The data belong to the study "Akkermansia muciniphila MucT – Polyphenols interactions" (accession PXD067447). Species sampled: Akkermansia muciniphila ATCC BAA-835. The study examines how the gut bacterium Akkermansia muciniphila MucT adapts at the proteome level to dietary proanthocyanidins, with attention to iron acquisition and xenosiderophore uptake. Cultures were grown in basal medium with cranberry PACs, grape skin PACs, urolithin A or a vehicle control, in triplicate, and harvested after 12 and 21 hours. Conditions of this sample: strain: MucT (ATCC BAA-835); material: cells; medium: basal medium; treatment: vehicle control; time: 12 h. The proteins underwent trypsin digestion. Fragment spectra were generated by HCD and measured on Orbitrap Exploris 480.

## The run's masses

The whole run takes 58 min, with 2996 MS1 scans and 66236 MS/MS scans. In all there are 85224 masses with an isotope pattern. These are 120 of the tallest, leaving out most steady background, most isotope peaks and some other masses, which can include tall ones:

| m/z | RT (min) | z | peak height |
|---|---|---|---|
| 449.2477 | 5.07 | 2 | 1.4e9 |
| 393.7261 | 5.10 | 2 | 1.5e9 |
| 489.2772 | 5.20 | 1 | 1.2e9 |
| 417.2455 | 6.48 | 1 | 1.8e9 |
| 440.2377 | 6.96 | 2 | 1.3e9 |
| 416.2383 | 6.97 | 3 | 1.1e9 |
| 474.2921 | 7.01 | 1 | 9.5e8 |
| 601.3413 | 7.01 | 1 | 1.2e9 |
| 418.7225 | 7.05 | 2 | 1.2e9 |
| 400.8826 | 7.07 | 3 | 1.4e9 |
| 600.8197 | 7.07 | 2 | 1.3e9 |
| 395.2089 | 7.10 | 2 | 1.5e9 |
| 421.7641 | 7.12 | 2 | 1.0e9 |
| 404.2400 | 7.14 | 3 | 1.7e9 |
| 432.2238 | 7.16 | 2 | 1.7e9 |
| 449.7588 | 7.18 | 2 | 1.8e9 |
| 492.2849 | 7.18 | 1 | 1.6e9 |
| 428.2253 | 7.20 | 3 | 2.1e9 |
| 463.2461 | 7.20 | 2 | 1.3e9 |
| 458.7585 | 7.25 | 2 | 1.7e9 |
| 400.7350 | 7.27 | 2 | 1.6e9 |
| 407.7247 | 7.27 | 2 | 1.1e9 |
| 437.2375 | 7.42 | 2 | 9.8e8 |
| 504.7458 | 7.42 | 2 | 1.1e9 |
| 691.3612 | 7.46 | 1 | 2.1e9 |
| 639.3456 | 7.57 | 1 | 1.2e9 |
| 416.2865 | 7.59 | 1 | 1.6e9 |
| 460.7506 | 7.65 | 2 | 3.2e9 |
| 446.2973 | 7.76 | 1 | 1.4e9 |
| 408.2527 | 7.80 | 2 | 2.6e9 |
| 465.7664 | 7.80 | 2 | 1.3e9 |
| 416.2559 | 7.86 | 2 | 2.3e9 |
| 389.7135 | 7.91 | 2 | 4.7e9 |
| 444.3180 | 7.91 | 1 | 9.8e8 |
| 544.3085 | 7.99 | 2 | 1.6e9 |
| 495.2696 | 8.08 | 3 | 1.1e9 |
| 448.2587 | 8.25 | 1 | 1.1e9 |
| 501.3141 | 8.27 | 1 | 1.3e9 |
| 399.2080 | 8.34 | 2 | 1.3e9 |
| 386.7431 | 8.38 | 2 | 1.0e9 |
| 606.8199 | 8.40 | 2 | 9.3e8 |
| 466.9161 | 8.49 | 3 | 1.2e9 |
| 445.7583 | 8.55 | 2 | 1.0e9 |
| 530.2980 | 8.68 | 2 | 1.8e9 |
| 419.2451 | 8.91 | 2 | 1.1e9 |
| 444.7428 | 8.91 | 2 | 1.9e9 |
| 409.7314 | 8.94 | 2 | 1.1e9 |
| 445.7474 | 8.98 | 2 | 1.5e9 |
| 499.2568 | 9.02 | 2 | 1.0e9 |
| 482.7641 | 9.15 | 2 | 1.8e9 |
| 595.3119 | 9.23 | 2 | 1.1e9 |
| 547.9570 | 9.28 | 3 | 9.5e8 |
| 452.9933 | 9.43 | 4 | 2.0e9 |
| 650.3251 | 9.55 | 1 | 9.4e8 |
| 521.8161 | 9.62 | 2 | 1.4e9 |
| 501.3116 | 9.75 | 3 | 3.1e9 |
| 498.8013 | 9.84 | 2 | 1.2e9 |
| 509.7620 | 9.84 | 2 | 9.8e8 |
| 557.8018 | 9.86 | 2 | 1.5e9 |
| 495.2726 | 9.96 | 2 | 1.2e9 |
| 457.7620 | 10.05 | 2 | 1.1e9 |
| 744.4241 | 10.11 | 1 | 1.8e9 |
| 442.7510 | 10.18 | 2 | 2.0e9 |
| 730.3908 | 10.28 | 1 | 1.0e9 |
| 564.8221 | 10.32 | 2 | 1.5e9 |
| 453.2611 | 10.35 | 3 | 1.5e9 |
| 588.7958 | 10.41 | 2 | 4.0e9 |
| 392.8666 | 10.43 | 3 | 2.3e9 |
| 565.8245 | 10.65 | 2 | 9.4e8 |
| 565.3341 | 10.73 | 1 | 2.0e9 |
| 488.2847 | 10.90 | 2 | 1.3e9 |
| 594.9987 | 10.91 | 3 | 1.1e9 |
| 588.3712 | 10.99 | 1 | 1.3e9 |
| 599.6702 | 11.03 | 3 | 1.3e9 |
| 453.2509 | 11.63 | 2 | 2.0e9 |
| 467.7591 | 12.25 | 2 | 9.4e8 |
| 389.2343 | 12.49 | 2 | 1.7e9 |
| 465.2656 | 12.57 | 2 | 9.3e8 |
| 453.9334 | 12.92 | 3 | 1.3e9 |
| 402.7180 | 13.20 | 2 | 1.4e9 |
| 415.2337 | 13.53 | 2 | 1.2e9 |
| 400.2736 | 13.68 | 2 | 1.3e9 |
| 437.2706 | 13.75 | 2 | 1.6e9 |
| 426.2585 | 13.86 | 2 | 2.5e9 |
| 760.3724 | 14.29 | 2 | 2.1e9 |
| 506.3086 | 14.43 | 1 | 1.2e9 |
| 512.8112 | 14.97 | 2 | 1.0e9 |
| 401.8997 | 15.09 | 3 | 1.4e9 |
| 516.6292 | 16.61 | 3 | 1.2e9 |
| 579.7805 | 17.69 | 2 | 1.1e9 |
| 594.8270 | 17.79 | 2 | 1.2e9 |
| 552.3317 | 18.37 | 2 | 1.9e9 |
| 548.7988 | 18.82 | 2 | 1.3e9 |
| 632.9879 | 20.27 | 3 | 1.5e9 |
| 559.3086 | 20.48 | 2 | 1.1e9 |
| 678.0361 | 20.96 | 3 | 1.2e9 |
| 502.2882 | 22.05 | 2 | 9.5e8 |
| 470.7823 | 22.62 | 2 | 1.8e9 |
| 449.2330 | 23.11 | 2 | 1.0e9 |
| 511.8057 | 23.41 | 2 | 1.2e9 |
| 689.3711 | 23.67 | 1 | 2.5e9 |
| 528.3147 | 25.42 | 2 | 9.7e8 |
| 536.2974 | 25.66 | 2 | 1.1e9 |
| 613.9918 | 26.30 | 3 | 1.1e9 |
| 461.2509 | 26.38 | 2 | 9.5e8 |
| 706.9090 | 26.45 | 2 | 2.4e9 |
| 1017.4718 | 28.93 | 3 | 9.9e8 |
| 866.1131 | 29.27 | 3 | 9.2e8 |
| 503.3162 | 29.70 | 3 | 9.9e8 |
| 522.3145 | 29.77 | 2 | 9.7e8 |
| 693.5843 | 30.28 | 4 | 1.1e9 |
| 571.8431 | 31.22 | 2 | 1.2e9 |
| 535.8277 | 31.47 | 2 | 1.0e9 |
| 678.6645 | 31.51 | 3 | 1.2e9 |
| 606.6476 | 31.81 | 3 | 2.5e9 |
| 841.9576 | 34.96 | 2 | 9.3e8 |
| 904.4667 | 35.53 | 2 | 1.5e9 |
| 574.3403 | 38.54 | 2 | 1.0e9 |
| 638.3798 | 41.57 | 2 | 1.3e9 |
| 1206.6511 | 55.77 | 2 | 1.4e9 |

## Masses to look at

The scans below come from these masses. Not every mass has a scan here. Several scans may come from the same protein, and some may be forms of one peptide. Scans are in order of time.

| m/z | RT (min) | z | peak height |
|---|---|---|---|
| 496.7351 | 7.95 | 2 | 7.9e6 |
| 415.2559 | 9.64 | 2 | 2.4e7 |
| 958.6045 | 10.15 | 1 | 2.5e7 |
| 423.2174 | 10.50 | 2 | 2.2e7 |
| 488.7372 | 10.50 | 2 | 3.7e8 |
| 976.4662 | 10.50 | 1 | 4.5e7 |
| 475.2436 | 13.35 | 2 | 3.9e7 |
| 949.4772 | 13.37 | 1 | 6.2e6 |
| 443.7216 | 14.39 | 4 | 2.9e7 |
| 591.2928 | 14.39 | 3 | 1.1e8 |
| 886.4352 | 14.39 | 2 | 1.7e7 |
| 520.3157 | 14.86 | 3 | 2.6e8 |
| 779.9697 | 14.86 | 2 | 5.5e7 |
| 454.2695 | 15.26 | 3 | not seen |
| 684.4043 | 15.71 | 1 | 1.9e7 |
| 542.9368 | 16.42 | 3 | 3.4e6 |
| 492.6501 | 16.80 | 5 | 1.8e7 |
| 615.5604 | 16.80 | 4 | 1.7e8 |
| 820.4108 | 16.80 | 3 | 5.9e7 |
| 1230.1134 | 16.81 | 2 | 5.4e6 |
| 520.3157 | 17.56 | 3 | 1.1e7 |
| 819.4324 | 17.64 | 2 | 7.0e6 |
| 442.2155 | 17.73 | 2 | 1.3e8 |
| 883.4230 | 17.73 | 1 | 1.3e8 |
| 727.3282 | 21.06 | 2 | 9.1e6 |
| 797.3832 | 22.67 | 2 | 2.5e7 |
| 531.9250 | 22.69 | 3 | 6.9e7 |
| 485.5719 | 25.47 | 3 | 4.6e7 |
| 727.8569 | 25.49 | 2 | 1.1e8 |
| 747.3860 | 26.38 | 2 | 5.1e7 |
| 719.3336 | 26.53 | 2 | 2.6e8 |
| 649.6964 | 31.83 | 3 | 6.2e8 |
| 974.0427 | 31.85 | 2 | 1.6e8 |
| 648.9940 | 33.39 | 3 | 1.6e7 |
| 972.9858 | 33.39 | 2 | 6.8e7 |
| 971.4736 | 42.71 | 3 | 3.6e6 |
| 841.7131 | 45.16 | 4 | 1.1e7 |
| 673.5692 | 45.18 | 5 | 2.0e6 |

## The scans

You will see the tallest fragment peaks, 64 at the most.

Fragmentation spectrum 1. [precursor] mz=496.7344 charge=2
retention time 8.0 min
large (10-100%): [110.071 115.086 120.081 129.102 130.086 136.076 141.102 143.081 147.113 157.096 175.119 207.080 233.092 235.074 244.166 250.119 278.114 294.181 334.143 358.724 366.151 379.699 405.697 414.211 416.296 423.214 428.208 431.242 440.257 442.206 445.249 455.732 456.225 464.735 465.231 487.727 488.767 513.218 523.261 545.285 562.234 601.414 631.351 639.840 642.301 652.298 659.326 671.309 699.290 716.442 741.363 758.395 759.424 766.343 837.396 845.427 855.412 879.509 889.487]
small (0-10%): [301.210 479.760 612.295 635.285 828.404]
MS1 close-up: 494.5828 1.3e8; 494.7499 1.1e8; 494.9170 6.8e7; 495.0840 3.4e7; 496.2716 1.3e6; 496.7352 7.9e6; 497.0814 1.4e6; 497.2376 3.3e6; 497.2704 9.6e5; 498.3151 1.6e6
Call: M[+15.9949]SVNNHFK
Certainty: 99%
Next best: -
Peak identities: {"110.07": "imm H", "120.08": "imm F", "129.10": "y1-H2O", "130.09": "y1-NH3", "147.11": "y1", "207.08": "a2", "235.07": "b2", "294.18": "y2", "334.14": "b3", "366.15": "NNH internal", "379.70": "y6++", "414.21": "y3-NH3", "423.21": "y7++", "431.24": "y3", "464.74": "parent-CH4SO++", "487.73": "parent-H2O++", "513.22": "NNHF internal", "545.29": "y4", "562.23": "b5", "635.29": "b6-CH4SO", "642.30": "y5-NH3", "659.33": "y5", "699.29": "b6", "741.36": "y6-NH3", "758.40": "y6", "828.40": "y7-NH3", "845.43": "y7"}

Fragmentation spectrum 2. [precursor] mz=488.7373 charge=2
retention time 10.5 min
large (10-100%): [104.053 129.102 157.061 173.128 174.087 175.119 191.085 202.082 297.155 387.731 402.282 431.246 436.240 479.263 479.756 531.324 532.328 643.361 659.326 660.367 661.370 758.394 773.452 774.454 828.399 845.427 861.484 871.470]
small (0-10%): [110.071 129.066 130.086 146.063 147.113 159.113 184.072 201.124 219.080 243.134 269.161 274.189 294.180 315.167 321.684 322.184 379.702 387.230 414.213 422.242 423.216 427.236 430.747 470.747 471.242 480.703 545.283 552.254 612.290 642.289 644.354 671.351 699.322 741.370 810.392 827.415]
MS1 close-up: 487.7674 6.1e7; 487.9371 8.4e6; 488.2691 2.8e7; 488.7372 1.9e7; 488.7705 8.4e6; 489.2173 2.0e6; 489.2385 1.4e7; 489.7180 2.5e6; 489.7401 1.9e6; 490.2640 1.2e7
Against scan 1, the neutral mass is about 15.99 Da lighter. Shared peaks include that scan's y1, y2, y4, y5, y6, y6++, y7 and y7++. Moved by the same mass: scan 1's b2 to 219.08.
Call: MSVNNHFK
Certainty: 99%
Next best: -
Peak identities: {"104.05": "imm M", "110.07": "imm H", "129.10": "y1-H2O", "130.09": "y1-NH3", "147.11": "y1", "191.09": "a2", "219.08": "b2", "294.18": "y2", "379.70": "y6++", "414.21": "y3-NH3", "423.22": "y7++", "545.28": "y4", "659.33": "y5", "741.37": "y6-NH3", "758.39": "y6", "827.42": "y7-H2O", "828.40": "y7-NH3", "845.43": "y7"}

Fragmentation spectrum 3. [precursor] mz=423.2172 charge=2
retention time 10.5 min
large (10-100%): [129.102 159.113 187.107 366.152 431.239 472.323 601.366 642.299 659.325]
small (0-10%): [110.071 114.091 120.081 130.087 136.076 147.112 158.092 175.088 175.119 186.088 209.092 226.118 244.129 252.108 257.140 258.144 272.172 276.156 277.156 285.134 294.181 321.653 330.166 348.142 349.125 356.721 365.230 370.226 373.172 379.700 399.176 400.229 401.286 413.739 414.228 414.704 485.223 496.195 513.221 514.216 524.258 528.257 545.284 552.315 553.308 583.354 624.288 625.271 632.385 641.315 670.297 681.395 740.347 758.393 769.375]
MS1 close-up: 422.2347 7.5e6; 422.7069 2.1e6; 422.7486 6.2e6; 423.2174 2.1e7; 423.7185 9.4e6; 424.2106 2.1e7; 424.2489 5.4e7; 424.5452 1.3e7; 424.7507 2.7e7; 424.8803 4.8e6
Against scan 2, the neutral mass is about 131.04 Da lighter. The two peak together, so the shorter may have broken off the longer in the ion source. Shared peaks include that scan's y1, y2, y4, y5, y6 and y6++.
Call: SVNNHFK
Certainty: 99%
Next best: -
Peak identities: {"110.07": "imm H", "120.08": "imm F", "129.10": "y1-H2O", "130.09": "y1-NH3", "147.11": "y1", "159.11": "a2", "187.11": "b2", "252.11": "NH internal", "257.14": "HF-CO internal", "277.16": "y2-NH3", "285.13": "HF internal", "294.18": "y2", "321.65": "y5-NH3++", "330.17": "y5++", "366.15": "NNH internal", "379.70": "y6++", "399.18": "NHF internal", "414.70": "parent-NH3++", "431.24": "y3", "513.22": "NNHF internal", "528.26": "y4-NH3", "545.28": "y4", "642.30": "y5-NH3", "659.33": "y5", "758.39": "y6"}

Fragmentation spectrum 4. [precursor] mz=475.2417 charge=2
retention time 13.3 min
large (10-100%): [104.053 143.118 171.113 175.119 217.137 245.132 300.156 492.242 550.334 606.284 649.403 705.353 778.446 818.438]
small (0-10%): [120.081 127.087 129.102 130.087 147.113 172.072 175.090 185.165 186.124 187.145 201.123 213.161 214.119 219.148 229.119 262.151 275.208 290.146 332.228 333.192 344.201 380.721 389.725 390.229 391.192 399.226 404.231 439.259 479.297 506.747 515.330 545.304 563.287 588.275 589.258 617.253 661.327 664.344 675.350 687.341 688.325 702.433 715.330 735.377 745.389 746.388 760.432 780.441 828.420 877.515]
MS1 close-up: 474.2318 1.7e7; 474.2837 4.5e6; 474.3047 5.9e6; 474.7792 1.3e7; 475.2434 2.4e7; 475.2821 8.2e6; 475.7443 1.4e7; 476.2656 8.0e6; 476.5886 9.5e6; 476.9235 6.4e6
Call: MLVNTTDR
Certainty: 99%
Next best: -
Peak identities: {"104.05": "imm M", "175.12": "y1", "185.17": "LV-CO internal", "186.12": "VN-CO internal", "213.16": "LV internal", "214.12": "VN internal", "217.14": "a2", "245.13": "b2", "290.15": "y2", "344.20": "b3", "391.19": "y3", "492.24": "y4", "588.28": "y5-H2O", "589.26": "y5-NH3", "606.28": "y5", "687.34": "y6-H2O", "688.33": "y6-NH3", "705.35": "y6", "818.44": "y7"}
Likely interfering peptide: AVEVAFGKK (2+), giving y1 147.11, b2 171.11, y2 275.21, b3 300.16, y3 332.23, b4 399.23, y4 479.30, y5 550.33, y6 649.40, y7 778.45, y8 877.52

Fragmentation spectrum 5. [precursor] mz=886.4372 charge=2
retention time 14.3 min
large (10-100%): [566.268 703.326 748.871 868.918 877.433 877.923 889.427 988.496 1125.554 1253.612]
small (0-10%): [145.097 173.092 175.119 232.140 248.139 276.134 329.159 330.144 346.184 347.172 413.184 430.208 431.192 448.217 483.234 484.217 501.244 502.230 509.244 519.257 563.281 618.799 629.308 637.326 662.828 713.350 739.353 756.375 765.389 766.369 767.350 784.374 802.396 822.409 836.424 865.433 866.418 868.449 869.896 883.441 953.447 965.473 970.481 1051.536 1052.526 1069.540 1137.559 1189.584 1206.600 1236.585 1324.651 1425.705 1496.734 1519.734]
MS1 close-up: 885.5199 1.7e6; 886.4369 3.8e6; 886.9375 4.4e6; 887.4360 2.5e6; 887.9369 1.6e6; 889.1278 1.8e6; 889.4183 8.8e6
Call: QFATAQHVSVHGYNGR
Certainty: 99%
Next best: -
Peak identities: {"145.10": "AT-CO internal", "173.09": "AT internal", "175.12": "y1", "232.14": "y2", "248.14": "a2", "276.13": "b2", "329.16": "b3-H2O", "330.14": "b3-NH3", "346.18": "y3", "347.17": "b3", "430.21": "b4-H2O", "431.19": "b4-NH3", "448.22": "b4", "501.24": "b5-H2O", "502.23": "b5-NH3", "509.24": "y4", "519.26": "b5", "563.28": "y10++", "566.27": "y5", "618.80": "y11-NH3++", "629.31": "b6-H2O", "662.83": "y12++", "703.33": "y6", "713.35": "y13++", "748.87": "y14++", "756.38": "a7", "766.37": "b7-H2O", "767.35": "b7-NH3", "784.37": "b7", "802.40": "y7", "822.41": "y15++", "865.43": "b8-H2O", "866.42": "b8-NH3", "877.43": "parent-H2O++", "877.92": "parent-NH3++", "883.44": "b8", "889.43": "y8", "953.45": "b9-NH3", "970.48": "b9", "988.50": "y9", "1051.54": "b10-H2O", "1069.54": "b10", "1125.55": "y10", "1189.58": "b11-NH3", "1206.60": "b11", "1236.59": "y11-NH3", "1253.61": "y11", "1324.65": "y12", "1425.71": "y13", "1496.73": "y14"}

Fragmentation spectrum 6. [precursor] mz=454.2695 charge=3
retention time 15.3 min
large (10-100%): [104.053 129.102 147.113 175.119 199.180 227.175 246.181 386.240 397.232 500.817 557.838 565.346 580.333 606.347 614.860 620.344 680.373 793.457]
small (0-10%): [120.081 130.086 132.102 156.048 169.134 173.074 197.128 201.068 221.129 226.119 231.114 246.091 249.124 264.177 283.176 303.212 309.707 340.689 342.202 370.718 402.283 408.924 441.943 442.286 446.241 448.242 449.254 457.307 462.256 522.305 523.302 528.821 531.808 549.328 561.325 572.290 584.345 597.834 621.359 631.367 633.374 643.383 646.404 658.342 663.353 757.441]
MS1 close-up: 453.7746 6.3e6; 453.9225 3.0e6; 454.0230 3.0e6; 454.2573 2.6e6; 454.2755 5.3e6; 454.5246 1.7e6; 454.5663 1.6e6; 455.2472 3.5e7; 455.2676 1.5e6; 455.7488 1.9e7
Call: VPPKGAAPSAVPAAK
Certainty: 75%
Next best: something unlisted - 25%
Peak identities: {"129.10": "y1-H2O", "130.09": "y1-NH3", "147.11": "y1", "169.13": "a2", "197.13": "b2", "370.72": "y8++", "386.24": "y4", "397.23": "y9-H2O++", "631.37": "y14++", "643.38": "y7", "793.46": "y9-H2O"}

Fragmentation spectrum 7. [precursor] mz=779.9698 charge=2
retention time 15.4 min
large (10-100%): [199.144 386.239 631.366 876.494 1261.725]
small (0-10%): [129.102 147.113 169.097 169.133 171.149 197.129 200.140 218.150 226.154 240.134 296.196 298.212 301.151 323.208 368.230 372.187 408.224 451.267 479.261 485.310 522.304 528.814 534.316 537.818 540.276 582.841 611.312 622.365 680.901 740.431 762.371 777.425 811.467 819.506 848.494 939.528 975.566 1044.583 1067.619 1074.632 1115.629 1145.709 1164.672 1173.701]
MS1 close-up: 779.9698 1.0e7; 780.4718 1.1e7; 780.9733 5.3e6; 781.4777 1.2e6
Call: VVVPPKGAAPSAVPAAK
Certainty: 99%
Next best: -
Peak identities: {"129.10": "y1-H2O", "147.11": "y1", "169.10": "AP internal", "169.13": "VP-CO internal", "171.15": "a2", "197.13": "VP internal", "199.14": "b2", "200.14": "y2-H2O", "218.15": "y2", "226.15": "PK internal", "240.13": "AAP internal", "296.20": "VVP internal", "298.21": "b3", "323.21": "PPK internal", "368.23": "y4-H2O", "386.24": "y4", "451.27": "PPKGA internal", "485.31": "y5", "522.30": "PPKGAA internal", "528.81": "b12-H2O++", "534.32": "y12++", "537.82": "b12++", "582.84": "y13++", "622.37": "y14-H2O++", "631.37": "y14++", "680.90": "y15++", "740.43": "y8", "811.47": "y9", "819.51": "b9", "939.53": "y11", "1067.62": "y12", "1074.63": "b12", "1145.71": "a13", "1164.67": "y13", "1173.70": "b13", "1261.73": "y14"}

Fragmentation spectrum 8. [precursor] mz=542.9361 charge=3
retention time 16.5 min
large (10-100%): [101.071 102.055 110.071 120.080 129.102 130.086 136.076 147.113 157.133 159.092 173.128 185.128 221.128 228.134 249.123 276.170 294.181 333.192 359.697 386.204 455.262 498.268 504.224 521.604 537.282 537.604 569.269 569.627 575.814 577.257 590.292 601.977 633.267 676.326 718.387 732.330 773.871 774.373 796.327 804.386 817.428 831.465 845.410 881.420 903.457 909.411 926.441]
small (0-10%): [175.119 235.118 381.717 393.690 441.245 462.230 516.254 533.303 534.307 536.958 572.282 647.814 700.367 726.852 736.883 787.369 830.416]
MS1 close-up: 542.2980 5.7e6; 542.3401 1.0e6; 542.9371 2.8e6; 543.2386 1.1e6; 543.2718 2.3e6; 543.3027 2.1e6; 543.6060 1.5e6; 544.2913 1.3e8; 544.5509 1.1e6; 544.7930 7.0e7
Call: RAM[+15.9949]EEYIKGAEWK
Certainty: 99%
Next best: -
Peak identities: {"102.06": "imm E", "129.10": "y1-H2O", "130.09": "y1-NH3", "136.08": "imm Y", "147.11": "y1", "159.09": "imm W", "333.19": "y2", "359.70": "y6++", "386.20": "KGAE internal", "462.23": "y3", "504.22": "b4", "521.60": "parent-CH4SO+++", "569.27": "b5-CH4SO", "572.28": "y5-H2O", "590.29": "y5", "633.27": "b5", "647.81": "b11++", "718.39": "y6", "732.33": "b12-NH3++", "796.33": "b6", "831.47": "y7", "845.41": "b7-CH4SO", "881.42": "a7", "909.41": "b7"}

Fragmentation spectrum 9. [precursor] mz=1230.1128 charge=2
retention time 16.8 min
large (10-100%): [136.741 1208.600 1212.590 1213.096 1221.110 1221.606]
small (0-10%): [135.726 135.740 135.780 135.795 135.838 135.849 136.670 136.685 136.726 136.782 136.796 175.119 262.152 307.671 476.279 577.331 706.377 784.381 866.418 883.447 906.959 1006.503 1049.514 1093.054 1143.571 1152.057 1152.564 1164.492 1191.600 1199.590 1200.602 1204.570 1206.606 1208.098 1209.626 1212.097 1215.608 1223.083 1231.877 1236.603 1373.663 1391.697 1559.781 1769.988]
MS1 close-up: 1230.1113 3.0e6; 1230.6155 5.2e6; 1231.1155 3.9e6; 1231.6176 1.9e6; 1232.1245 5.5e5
Relative to scan 5, this peptide measures about 687.35 Da heavier. The peaks in common include that scan's b7, b8, b11 and y1. Shifted by that mass, divided by the ion's charge: that scan's y10++ to 906.96 (y16++ here), y12++ to 1006.50 (y18++ here).
Call: QFATAQHVSVHGYNGRETLTSR
Certainty: 90%
Next best: -
Peak identities: {"175.12": "y1", "262.15": "y2", "476.28": "y4", "577.33": "y5", "706.38": "y6", "784.38": "b7", "866.42": "b8-NH3", "883.45": "b8", "906.96": "y16++", "1006.50": "y18++", "1206.61": "b11", "1221.11": "parent-H2O++", "1221.61": "parent-NH3++", "1236.60": "y11-NH3", "1373.66": "y12-NH3", "1559.78": "y14-NH3"}

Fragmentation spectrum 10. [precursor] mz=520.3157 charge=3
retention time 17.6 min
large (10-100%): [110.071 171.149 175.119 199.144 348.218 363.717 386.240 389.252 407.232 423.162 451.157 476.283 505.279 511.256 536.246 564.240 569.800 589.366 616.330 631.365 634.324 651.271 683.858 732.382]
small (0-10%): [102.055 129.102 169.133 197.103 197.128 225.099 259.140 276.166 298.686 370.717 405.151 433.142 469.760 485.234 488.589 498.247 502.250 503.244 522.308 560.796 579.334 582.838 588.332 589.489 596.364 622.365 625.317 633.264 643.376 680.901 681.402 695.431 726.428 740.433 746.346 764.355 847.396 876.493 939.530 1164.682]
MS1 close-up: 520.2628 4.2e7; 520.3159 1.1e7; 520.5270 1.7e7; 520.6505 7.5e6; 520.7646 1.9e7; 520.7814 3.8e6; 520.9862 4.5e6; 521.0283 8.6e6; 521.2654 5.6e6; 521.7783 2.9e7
The same neutral mass as scan 7, at another charge, but 2 min later. Recurring here: that scan's b2, y4, y8, y11, y13, y13++, y14++ and y15++.
Call: VVVPPKGAAPSAVPAAK
Certainty: 90%
Next best: -
Peak identities: {"129.10": "y1-H2O", "171.15": "a2", "199.14": "b2", "370.72": "y8++", "386.24": "y4", "582.84": "y13++", "622.37": "y14-H2O++", "631.37": "y14++", "643.38": "y7", "680.90": "y15++", "681.40": "y15++ isotope", "740.43": "y8", "939.53": "y11", "1164.68": "y13"}
Likely interfering peptide: KSSAEIPVEEAQDVPARPR (4+), giving y1 175.12, b5 503.24, y5 596.36, b6 616.33, y6 695.43

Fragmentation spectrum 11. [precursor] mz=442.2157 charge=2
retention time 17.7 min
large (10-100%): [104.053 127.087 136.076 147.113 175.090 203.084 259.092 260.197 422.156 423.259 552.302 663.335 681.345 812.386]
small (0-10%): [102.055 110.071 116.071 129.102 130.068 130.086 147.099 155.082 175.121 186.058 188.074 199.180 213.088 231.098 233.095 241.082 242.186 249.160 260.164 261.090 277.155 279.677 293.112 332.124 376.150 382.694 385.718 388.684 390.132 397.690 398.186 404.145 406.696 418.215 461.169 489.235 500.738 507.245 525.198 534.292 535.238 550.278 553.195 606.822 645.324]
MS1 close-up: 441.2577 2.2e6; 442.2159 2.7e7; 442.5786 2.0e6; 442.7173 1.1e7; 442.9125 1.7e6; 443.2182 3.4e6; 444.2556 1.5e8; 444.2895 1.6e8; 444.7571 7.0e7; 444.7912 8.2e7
Call: AMEEYIK
Certainty: 99%
Next best: -
Peak identities: {"102.06": "imm E", "104.05": "imm M", "129.10": "y1-H2O", "130.09": "y1-NH3", "136.08": "imm Y", "147.11": "y1", "175.09": "a2", "203.08": "b2", "231.10": "EE-CO internal", "233.10": "ME-CO internal", "241.08": "EE-H2O internal", "242.19": "y2-H2O", "249.16": "YI-CO internal", "259.09": "EE internal", "260.20": "y2", "261.09": "ME internal", "277.16": "YI internal", "293.11": "EY internal", "332.12": "b3", "390.13": "MEE internal", "397.69": "y6-H2O++", "398.19": "y6-NH3++", "404.15": "EEY-H2O internal", "406.70": "y6++", "422.16": "EEY internal", "423.26": "y3", "461.17": "b4", "534.29": "y4-H2O", "535.24": "EEYI internal", "552.30": "y4", "553.20": "MEEY internal", "663.34": "y5-H2O", "681.35": "y5", "812.39": "y6"}

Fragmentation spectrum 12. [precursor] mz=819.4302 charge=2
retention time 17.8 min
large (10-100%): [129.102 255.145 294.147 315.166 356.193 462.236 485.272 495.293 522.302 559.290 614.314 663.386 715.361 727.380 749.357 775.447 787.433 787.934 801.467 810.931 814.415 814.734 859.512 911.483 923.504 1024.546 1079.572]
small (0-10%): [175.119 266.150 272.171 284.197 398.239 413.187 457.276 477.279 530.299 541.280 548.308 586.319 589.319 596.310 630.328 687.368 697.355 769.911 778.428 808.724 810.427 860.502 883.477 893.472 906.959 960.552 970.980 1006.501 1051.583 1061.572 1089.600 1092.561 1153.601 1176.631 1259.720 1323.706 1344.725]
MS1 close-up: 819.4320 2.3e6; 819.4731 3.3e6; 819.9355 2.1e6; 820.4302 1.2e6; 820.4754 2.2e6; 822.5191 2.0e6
Call: KADGLETPVPAPPAM[+15.9949]K
Certainty: 99%
Next best: -
Peak identities: {"129.10": "y1-H2O", "266.15": "PAP internal", "294.15": "y2", "315.17": "b3", "398.24": "y4-CH4SO", "413.19": "PPAM[+15.9949] internal", "457.28": "a5", "462.24": "y4", "485.27": "b5", "495.29": "y5-CH4SO", "559.29": "y5", "586.32": "a6", "596.31": "b6-H2O", "614.31": "b6", "630.33": "y6", "663.39": "y7-CH4SO", "687.37": "a7", "697.36": "b7-H2O", "715.36": "b7", "727.38": "y7", "787.43": "parent-CH4SO++", "787.93": "parent-CH4SO++ isotope", "810.43": "parent-H2O++", "810.93": "parent-H2O++ isotope", "893.47": "b9-H2O", "911.48": "b9", "923.50": "y9", "960.55": "y10-CH4SO", "1024.55": "y10", "1051.58": "a11", "1061.57": "b11-H2O", "1079.57": "b11", "1089.60": "y11-CH4SO", "1153.60": "y11", "1176.63": "b12", "1323.71": "y13", "1344.73": "b14"}

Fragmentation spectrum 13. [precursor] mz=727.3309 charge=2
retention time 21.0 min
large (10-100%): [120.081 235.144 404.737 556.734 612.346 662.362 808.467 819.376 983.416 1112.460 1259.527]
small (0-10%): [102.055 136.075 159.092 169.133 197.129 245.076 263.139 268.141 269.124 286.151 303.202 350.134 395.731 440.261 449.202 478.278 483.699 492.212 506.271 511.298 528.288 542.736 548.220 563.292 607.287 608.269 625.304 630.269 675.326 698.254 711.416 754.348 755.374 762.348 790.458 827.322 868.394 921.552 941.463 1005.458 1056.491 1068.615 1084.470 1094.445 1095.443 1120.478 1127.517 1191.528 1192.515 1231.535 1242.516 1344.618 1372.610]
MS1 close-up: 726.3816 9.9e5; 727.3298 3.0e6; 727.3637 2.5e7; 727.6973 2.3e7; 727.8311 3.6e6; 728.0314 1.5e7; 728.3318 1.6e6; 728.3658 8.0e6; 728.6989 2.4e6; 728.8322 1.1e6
Call: VYADWGSM[+15.9949]PANAR
Certainty: 90%
Next best: -
Peak identities: {"136.08": "imm Y", "159.09": "imm W", "235.14": "a2", "263.14": "b2", "449.20": "b4", "528.29": "y5", "675.33": "y6", "755.37": "y8-CH4SO", "762.35": "y7", "819.38": "y8", "941.46": "y9-CH4SO", "1005.46": "y9", "1056.49": "y10-CH4SO", "1094.45": "b10", "1095.44": "b10 isotope", "1120.48": "y10", "1127.52": "y11-CH4SO", "1191.53": "y11"}
Likely interfering peptide: ERPGANENDEFIPVTAHGVK (3+), giving b2 286.15, y3 303.20, y4 440.26, y5 511.30, y6 612.35, b6 625.30, y7 711.42, b7 754.35, y8 808.47, b8 868.39, y9 921.55, b9 983.42, y10 1068.62, b10 1112.46, b11 1259.53, b12 1372.61

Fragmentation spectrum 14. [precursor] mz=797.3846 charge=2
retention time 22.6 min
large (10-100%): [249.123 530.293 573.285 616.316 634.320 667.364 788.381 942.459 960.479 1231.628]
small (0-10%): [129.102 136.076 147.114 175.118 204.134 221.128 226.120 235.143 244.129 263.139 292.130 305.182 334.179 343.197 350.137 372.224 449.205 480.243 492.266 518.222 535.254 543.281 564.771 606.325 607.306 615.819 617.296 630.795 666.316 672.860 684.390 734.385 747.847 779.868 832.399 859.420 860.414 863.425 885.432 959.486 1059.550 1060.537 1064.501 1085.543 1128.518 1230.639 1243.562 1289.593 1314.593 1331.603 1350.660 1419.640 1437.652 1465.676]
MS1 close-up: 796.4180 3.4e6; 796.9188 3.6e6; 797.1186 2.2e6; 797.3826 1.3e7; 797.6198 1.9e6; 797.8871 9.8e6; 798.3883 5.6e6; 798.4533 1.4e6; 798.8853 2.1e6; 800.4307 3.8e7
Against scan 13, this peptide measures about 140.11 Da heavier. The peaks in common include that scan's b2 and b4. Shifted by that mass: that scan's y8 to 959.49 (y9 here).
Call: VYADWGSMPANARR
Certainty: 99%
Next best: -
Peak identities: {"136.08": "imm Y", "175.12": "y1", "235.14": "a2", "263.14": "b2", "334.18": "b3", "350.14": "YAD internal", "449.21": "b4", "480.24": "y9++", "564.77": "y10-NH3++", "573.29": "y10++", "630.80": "y11++", "666.32": "y12++", "667.36": "y6-NH3", "684.39": "y6", "747.85": "y13++", "788.38": "parent-H2O++", "885.43": "y8-NH3", "942.46": "y9-NH3", "959.49": "y9", "1128.52": "y10-NH3", "1243.56": "y11-NH3", "1314.59": "y12-NH3", "1331.60": "y12", "1419.64": "b13"}

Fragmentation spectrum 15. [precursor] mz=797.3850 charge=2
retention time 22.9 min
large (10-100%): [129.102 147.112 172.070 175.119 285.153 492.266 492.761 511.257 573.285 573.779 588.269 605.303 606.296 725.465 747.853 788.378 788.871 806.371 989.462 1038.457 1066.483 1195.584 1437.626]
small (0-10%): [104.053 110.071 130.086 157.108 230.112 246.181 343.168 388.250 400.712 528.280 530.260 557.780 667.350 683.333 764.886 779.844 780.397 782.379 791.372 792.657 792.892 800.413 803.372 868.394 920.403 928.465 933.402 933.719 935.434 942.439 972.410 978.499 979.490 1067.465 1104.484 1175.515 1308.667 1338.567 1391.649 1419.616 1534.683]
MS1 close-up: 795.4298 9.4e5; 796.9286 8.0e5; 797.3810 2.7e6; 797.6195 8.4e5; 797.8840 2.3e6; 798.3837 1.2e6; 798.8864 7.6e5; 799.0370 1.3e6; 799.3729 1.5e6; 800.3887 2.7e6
Call: RVYADWGSMPANAR
Certainty: 99%
Next best: -
Peak identities: {"104.05": "imm M", "157.11": "y1-H2O", "175.12": "y1", "343.17": "y3-NH3", "511.26": "y5-NH3", "528.28": "y5", "588.27": "y11++", "605.30": "b5", "788.38": "parent-H2O++", "788.87": "parent-NH3++", "791.37": "b6", "803.37": "y8", "935.43": "b8", "989.46": "y9", "1066.48": "b9", "1104.48": "y10", "1175.52": "y11", "1338.57": "y12"}

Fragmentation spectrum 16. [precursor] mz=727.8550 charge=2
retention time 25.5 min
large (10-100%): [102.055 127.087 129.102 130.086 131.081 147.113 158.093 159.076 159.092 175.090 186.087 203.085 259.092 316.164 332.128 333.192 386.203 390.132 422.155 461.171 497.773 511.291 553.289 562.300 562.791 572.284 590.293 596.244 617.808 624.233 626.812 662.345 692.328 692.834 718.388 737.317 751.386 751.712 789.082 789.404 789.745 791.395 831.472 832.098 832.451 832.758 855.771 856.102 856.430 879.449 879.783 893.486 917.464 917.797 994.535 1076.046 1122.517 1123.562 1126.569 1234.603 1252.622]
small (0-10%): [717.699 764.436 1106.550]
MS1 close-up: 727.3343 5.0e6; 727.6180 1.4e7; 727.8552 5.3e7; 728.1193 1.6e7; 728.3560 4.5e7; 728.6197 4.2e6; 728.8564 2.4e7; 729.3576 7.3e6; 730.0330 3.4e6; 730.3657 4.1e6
Relative to scan 11, the neutral mass is about 571.28 Da heavier. The peaks in common include that scan's b2, b3, b4 and y1. Shifted by that mass, divided by the ion's charge: that scan's y2 to 831.47 (y7 here), y3 to 994.54 (y8 here), y5 to 1252.62 (y10 here), y6++ to 692.33 (y11++ here).
Call: AMEEYIKGAEWK
Certainty: 99%
Next best: -
Peak identities: {"102.06": "imm E", "129.10": "y1-H2O", "130.09": "y1-NH3", "147.11": "y1", "159.09": "imm W", "175.09": "a2", "203.09": "b2", "259.09": "EE internal", "316.16": "y2-NH3", "332.13": "b3", "333.19": "y2", "386.20": "KGAE internal", "390.13": "MEE internal", "422.16": "EEY internal", "461.17": "b4", "497.77": "y8++", "553.29": "y9-H2O++", "572.28": "y5-H2O", "590.29": "y5", "617.81": "y10-H2O++", "624.23": "b5", "626.81": "y10++", "692.33": "y11++", "692.83": "y11++ isotope", "718.39": "y6", "737.32": "b6", "831.47": "y7", "994.54": "y8", "1106.55": "y9-NH3", "1122.52": "b10", "1234.60": "y10-H2O", "1252.62": "y10"}

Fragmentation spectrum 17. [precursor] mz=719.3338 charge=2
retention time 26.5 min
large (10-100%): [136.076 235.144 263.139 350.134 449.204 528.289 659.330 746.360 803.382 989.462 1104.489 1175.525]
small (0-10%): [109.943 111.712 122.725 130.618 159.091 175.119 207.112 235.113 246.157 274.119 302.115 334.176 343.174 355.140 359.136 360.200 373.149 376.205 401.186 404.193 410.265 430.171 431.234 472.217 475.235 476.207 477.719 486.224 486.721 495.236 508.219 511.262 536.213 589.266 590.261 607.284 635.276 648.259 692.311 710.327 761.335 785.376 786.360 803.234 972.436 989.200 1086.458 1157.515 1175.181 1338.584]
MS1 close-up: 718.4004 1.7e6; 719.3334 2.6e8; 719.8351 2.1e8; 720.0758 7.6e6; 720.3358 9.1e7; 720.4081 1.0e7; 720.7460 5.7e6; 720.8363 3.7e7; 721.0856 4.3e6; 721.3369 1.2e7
Against scan 13, this peptide measures about 15.99 Da lighter. Recurring here: that scan's b2, b4 and y5. Moved by the same mass: scan 13's y6 to 659.33, y7 to 746.36, y8 to 803.38, y9 to 989.46, y10 to 1104.49.
Call: VYADWGSMPANAR
Certainty: 99%
Next best: -
Peak identities: {"136.08": "imm Y", "159.09": "imm W", "175.12": "y1", "235.14": "a2", "246.16": "y2", "263.14": "b2", "274.12": "DW-CO internal", "302.12": "DW internal", "334.18": "b3", "343.17": "y3-NH3", "350.13": "YAD internal", "359.14": "DWG internal", "360.20": "y3", "373.15": "ADW internal", "430.17": "ADWG internal", "431.23": "y4", "449.20": "b4", "486.22": "y9-H2O++", "486.72": "y9-NH3++", "495.24": "y9++", "511.26": "y5-NH3", "528.29": "y5", "536.21": "YADW internal", "607.28": "a5", "635.28": "b5", "659.33": "y6", "692.31": "b6", "710.33": "parent-H2O++", "746.36": "y7", "761.34": "b7-H2O", "785.38": "y8-H2O", "786.36": "y8-NH3", "803.38": "y8", "972.44": "y9-NH3", "989.46": "y9", "1104.49": "y10", "1157.52": "y11-H2O", "1175.53": "y11", "1338.58": "y12"}

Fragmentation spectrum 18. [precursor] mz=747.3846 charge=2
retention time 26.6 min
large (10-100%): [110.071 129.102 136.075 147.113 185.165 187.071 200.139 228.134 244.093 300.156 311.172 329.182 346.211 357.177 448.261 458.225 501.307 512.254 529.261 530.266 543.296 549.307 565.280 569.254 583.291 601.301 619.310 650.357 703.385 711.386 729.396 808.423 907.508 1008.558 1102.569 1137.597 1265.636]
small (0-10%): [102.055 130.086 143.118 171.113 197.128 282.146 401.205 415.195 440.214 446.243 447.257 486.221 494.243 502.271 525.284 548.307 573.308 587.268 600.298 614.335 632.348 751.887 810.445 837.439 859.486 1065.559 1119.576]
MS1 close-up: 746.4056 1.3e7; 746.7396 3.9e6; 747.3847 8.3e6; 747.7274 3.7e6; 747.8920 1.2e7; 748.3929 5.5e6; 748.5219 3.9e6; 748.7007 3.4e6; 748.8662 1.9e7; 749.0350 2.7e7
Call: ADGLETPVPAPPAMK
Certainty: 99%
Next best: -
Peak identities: {"102.06": "imm E", "129.10": "y1-H2O", "130.09": "y1-NH3", "143.12": "GL-CO internal", "147.11": "y1", "171.11": "GL internal", "187.07": "b2", "197.13": "PV internal", "244.09": "b3", "282.15": "GLE-H2O internal", "300.16": "GLE internal", "329.18": "a4", "357.18": "b4", "401.21": "GLET internal", "446.24": "y4", "458.23": "a5", "486.22": "b5", "543.30": "y5", "565.28": "PAPPAM internal", "569.25": "b6-H2O", "587.27": "b6", "614.34": "y6", "711.39": "y7", "907.51": "y9", "1008.56": "y10", "1119.58": "y11-H2O", "1137.60": "y11"}

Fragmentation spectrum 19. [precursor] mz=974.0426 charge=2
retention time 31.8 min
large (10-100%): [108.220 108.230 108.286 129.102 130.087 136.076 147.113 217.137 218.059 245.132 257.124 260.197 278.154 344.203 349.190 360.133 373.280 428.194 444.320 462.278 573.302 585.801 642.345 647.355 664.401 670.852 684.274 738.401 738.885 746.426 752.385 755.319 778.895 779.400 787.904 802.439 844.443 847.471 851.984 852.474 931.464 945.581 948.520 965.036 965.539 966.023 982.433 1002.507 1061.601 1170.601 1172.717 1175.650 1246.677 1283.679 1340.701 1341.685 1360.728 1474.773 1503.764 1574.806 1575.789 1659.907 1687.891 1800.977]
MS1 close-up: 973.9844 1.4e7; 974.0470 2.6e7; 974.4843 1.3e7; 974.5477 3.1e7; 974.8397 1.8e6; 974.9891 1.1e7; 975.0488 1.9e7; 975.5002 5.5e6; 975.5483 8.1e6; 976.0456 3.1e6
Against scan 4, the neutral mass is about 997.60 Da heavier. Shared peaks include that scan's b2 and b3. Shifted by that mass: that scan's y1 to 1172.72 (y11 here).
Call: MLVNTTDRAPALGYAILK
Certainty: 99%
Next best: -
Peak identities: {"129.10": "y1-H2O", "130.09": "y1-NH3", "136.08": "imm Y", "147.11": "y1", "217.14": "a2", "245.13": "b2", "260.20": "y2", "344.20": "b3", "373.28": "y3", "444.32": "y4", "573.30": "PALGYA internal", "585.80": "b11++", "642.35": "b12++", "664.40": "y6", "670.85": "b13++", "752.39": "b14++", "778.90": "b15-H2O++", "779.40": "b15-NH3++", "787.90": "b15++", "802.44": "y15++", "844.44": "b16++", "851.98": "y16++", "931.46": "b8", "945.58": "y9", "965.04": "parent-H2O++", "965.54": "parent-NH3++", "1002.51": "b9", "1170.60": "b11", "1172.72": "y11", "1283.68": "b12", "1340.70": "b13", "1503.76": "b14", "1574.81": "b15", "1687.89": "b16", "1800.98": "b17"}

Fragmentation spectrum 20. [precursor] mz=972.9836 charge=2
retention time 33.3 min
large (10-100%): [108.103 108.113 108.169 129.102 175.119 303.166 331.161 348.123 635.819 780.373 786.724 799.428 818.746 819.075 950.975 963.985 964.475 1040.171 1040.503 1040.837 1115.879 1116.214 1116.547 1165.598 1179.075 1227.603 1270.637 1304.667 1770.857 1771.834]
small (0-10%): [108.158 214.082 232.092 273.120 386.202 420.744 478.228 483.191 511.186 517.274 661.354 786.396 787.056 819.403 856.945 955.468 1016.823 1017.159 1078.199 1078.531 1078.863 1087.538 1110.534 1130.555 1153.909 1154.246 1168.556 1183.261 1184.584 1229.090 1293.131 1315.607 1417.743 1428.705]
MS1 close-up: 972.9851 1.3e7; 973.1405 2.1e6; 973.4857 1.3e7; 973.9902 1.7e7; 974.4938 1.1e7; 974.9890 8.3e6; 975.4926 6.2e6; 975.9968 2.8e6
Call: TMDYIRPQYFIQVDR
Certainty: 99%
Next best: -
Peak identities: {"175.12": "y1", "273.12": "y2-NH3", "348.12": "b3", "483.19": "a4", "511.19": "b4", "517.27": "y4", "661.35": "y10++", "780.37": "b6", "799.43": "y12++", "819.40": "b13-H2O++", "856.95": "y13++", "963.99": "parent-H2O++", "964.48": "parent-NH3++", "1165.60": "y9", "1168.56": "b9", "1304.67": "y10-NH3", "1315.61": "b10", "1417.74": "y11-NH3", "1428.71": "b11", "1770.86": "b14"}

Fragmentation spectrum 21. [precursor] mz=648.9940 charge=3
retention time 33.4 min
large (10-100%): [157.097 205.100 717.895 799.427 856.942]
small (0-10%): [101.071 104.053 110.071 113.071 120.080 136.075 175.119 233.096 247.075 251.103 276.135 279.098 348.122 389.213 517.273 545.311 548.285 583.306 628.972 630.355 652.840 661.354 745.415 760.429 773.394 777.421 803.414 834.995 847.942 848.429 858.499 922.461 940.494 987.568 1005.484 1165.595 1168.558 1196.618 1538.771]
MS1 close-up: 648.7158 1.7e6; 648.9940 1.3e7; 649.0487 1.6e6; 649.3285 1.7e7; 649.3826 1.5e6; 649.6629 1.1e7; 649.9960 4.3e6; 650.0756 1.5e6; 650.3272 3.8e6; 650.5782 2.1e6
The same neutral mass as scan 20, at another charge and at about the same time. Shared peaks include scan 20's b3, y1, y4, y9, y10++, y12++ and y13++.
Call: TMDYIRPQYFIQVDR
Certainty: 99%
Next best: -
Peak identities: {"101.07": "imm Q", "104.05": "imm M", "120.08": "imm F", "136.08": "imm Y", "175.12": "y1", "205.10": "a2", "233.10": "b2", "247.08": "MD internal", "251.10": "DY-CO internal", "279.10": "DY internal", "348.12": "b3", "389.21": "y3", "517.27": "y4", "548.29": "DYIR internal", "583.31": "y9++", "630.36": "y5", "652.84": "y10-NH3++", "661.35": "y10++", "717.90": "y11++", "777.42": "y6", "799.43": "y12++", "847.94": "y13-H2O++", "848.43": "y13-NH3++", "856.94": "y13++", "922.46": "y14++", "940.49": "y7", "1005.48": "b8", "1165.60": "y9"}

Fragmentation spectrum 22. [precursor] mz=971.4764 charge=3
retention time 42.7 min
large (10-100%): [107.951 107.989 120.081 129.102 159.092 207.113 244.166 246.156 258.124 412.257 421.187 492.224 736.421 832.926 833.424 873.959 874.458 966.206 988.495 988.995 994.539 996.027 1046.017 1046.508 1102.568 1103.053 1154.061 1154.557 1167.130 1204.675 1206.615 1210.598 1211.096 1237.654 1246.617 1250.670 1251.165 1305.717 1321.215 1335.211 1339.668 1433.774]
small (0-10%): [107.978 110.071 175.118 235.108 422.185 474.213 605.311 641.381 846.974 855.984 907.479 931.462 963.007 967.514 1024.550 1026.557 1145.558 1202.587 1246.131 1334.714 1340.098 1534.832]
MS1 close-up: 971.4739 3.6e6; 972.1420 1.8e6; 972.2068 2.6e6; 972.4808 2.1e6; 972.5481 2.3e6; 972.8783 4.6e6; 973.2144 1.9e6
Call: SFWAICIDNDGNMTGIIPFRNGKDAR via the M+1 peak
Certainty: 65%
Next best: SFWAICIDN[+0.9840]DGNMTGIIPFRNGKDAR - 15%; SFWAICIDNDGNMTGIIPFRN[+0.9840]GKDAR - 5%
The extra dalton could be deamidation or an isotope peak.
Peak identities (best match): {"120.08": "imm F", "159.09": "imm W", "175.12": "y1", "207.11": "a2", "235.11": "b2", "246.16": "y2", "421.19": "b3", "474.21": "b4-H2O", "492.22": "b4", "605.31": "b5", "873.96": "y16++", "874.46": "y16++ isotope", "931.46": "y17++", "988.50": "y18++", "989.00": "y18++ isotope", "1046.02": "y19++", "1102.57": "y20++", "1145.56": "y21-NH3++", "1154.06": "y21++", "1154.56": "y21++ isotope", "1210.60": "y22++", "1211.10": "y22++ isotope", "1246.13": "y23++"}

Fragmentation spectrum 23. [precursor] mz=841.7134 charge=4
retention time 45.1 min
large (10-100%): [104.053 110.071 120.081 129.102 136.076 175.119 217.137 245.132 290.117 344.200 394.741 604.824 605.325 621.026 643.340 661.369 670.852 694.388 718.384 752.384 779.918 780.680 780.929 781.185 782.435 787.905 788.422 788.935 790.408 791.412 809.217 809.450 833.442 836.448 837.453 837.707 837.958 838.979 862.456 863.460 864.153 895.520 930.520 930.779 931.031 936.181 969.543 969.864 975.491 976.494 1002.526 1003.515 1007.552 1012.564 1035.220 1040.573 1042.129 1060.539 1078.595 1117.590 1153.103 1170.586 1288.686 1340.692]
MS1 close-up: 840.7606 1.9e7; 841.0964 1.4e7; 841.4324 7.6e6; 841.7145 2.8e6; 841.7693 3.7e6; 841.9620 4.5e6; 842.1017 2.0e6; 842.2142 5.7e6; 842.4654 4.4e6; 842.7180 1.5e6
Against scan 19, this peptide measures about 1416.75 Da heavier. The peaks in common include scan 19's b2, b3, b11, b13, b13++, b14++ and b15++.
Call: MLVNTTDRAPALGYAILKNLAYADGLRVSTR
Certainty: 99%
Next best: -
Peak identities: {"104.05": "imm M", "136.08": "imm Y", "175.12": "y1", "217.14": "a2", "245.13": "b2", "344.20": "b3", "394.74": "y7++", "604.82": "y11++", "605.33": "y11++ isotope", "621.03": "y17+++", "661.37": "y12++", "670.85": "b13++", "694.39": "y19+++", "718.38": "y13++", "752.38": "b14++", "780.68": "y29++++", "780.93": "y29++++ isotope", "781.19": "y29++++ 2nd isotope", "782.44": "y14++", "787.91": "b15++", "837.45": "parent-NH3++++", "837.71": "parent-NH3++++ isotope", "837.96": "parent-NH3++++ 2nd isotope", "838.98": "y15++", "895.52": "y16++", "931.03": "y17++", "969.54": "y27+++", "1007.55": "y28+++", "1012.56": "y18++", "1040.57": "y29+++", "1078.60": "b20++", "1170.59": "b11", "1288.69": "b24++", "1340.69": "b13"}
Likely interfering peptide: SMALNPDRATLNFLNAFPEEIR (3+), giving b3 290.12, y5 643.34, y6 790.41, y8 975.49

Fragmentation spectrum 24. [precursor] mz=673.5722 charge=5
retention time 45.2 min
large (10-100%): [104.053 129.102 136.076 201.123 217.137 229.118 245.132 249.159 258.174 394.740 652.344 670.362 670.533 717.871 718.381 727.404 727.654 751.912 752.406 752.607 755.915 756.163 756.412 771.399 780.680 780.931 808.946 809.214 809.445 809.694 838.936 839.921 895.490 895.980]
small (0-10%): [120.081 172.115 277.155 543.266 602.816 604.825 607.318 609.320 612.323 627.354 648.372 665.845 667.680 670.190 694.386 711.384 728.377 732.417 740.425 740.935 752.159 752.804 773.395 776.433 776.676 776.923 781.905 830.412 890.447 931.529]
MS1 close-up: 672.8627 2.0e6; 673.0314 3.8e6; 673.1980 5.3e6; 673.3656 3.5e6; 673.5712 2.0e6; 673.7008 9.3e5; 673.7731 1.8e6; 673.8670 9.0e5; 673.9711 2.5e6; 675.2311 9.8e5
Same neutral mass as scan 23, at another charge and at about the same time. Recurring here: scan 23's b2, y7++, y11++, y13++ and y19+++.
Call: MLVNTTDRAPALGYAILKNLAYADGLRVSTR
Certainty: 60%
Next best: something unlisted - 40%
Peak identities: {"104.05": "imm M", "136.08": "imm Y", "217.14": "a2", "245.13": "b2", "394.74": "y7++", "604.83": "y11++", "694.39": "y19+++", "718.38": "y13++"}

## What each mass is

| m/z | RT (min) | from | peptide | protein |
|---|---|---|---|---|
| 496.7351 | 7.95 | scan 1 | M[+15.9949]SVNNHFK | Uncharacterized protein (B2UM31) |
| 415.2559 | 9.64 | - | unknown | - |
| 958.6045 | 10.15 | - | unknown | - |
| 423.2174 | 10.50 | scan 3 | SVNNHFK | Uncharacterized protein (B2UM31) |
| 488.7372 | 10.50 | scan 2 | MSVNNHFK | Uncharacterized protein (B2UM31) |
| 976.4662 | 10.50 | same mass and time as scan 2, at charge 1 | MSVNNHFK | Uncharacterized protein (B2UM31) |
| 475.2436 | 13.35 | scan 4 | MLVNTTDR | Uncharacterized protein (B2UM31) |
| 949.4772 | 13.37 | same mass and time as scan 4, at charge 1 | MLVNTTDR | Uncharacterized protein (B2UM31) |
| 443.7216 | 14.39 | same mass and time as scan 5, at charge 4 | QFATAQHVSVHGYNGR | Uncharacterized protein (B2UM31) |
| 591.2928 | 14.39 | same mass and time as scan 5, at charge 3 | QFATAQHVSVHGYNGR | Uncharacterized protein (B2UM31) |
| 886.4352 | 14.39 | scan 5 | QFATAQHVSVHGYNGR | Uncharacterized protein (B2UM31) |
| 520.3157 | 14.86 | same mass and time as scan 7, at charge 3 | VVVPPKGAAPSAVPAAK | Uncharacterized protein (B2UM31) |
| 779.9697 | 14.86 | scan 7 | VVVPPKGAAPSAVPAAK | Uncharacterized protein (B2UM31) |
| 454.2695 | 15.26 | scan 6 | VPPKGAAPSAVPAAK (uncertain) | Uncharacterized protein (B2UM31), if the peptide is right |
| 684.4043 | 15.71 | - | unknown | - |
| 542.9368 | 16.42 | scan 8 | RAM[+15.9949]EEYIKGAEWK | Uncharacterized protein (B2UM31) |
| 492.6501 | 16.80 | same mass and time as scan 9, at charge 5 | QFATAQHVSVHGYNGRETLTSR | Uncharacterized protein (B2UM31) |
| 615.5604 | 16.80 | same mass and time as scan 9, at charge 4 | QFATAQHVSVHGYNGRETLTSR | Uncharacterized protein (B2UM31) |
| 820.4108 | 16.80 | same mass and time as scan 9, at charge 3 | QFATAQHVSVHGYNGRETLTSR | Uncharacterized protein (B2UM31) |
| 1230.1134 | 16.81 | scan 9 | QFATAQHVSVHGYNGRETLTSR | Uncharacterized protein (B2UM31) |
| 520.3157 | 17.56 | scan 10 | VVVPPKGAAPSAVPAAK | Uncharacterized protein (B2UM31) |
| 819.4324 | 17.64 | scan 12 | KADGLETPVPAPPAM[+15.9949]K | Uncharacterized protein (B2UM31) |
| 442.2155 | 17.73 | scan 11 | AMEEYIK | Uncharacterized protein (B2UM31) |
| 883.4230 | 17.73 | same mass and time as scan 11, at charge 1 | AMEEYIK | Uncharacterized protein (B2UM31) |
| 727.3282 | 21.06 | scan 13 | VYADWGSM[+15.9949]PANAR | Uncharacterized protein (B2UM31) |
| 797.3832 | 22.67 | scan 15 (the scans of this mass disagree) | RVYADWGSMPANAR | Uncharacterized protein (B2UM31) |
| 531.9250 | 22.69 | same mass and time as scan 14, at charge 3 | VYADWGSMPANARR | Uncharacterized protein (B2UM31) |
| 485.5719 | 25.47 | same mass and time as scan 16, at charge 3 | AMEEYIKGAEWK | Uncharacterized protein (B2UM31) |
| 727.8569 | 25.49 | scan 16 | AMEEYIKGAEWK | Uncharacterized protein (B2UM31) |
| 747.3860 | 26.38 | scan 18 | ADGLETPVPAPPAMK | Uncharacterized protein (B2UM31) |
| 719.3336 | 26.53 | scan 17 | VYADWGSMPANAR | Uncharacterized protein (B2UM31) |
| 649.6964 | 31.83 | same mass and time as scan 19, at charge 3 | MLVNTTDRAPALGYAILK | Uncharacterized protein (B2UM31) |
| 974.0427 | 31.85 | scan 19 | MLVNTTDRAPALGYAILK | Uncharacterized protein (B2UM31) |
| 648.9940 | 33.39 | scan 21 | TMDYIRPQYFIQVDR | Uncharacterized protein (B2UM31) |
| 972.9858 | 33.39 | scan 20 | TMDYIRPQYFIQVDR | Uncharacterized protein (B2UM31) |
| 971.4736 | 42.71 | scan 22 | SFWAICIDNDGNMTGIIPFRNGKDAR via the M+1 peak (uncertain) | Uncharacterized protein (B2UM31) |
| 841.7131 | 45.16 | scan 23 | MLVNTTDRAPALGYAILKNLAYADGLRVSTR | Uncharacterized protein (B2UM31) |
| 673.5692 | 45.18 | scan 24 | MLVNTTDRAPALGYAILKNLAYADGLRVSTR (uncertain) | Uncharacterized protein (B2UM31), if the peptide is right |

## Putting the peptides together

- Scans 1, 2, 3, 4, 5, 7, 8, 9, 10, 11, 12, 13, 14, 15, 16, 17, 18, 19, 20, 21, 22 and 23: 18 peptides of Uncharacterized protein (Amuc_1656, B2UM31). These scans cover residues 52-140 and 142-213 of its 263 residues. Scans 6 and 24 may belong here too.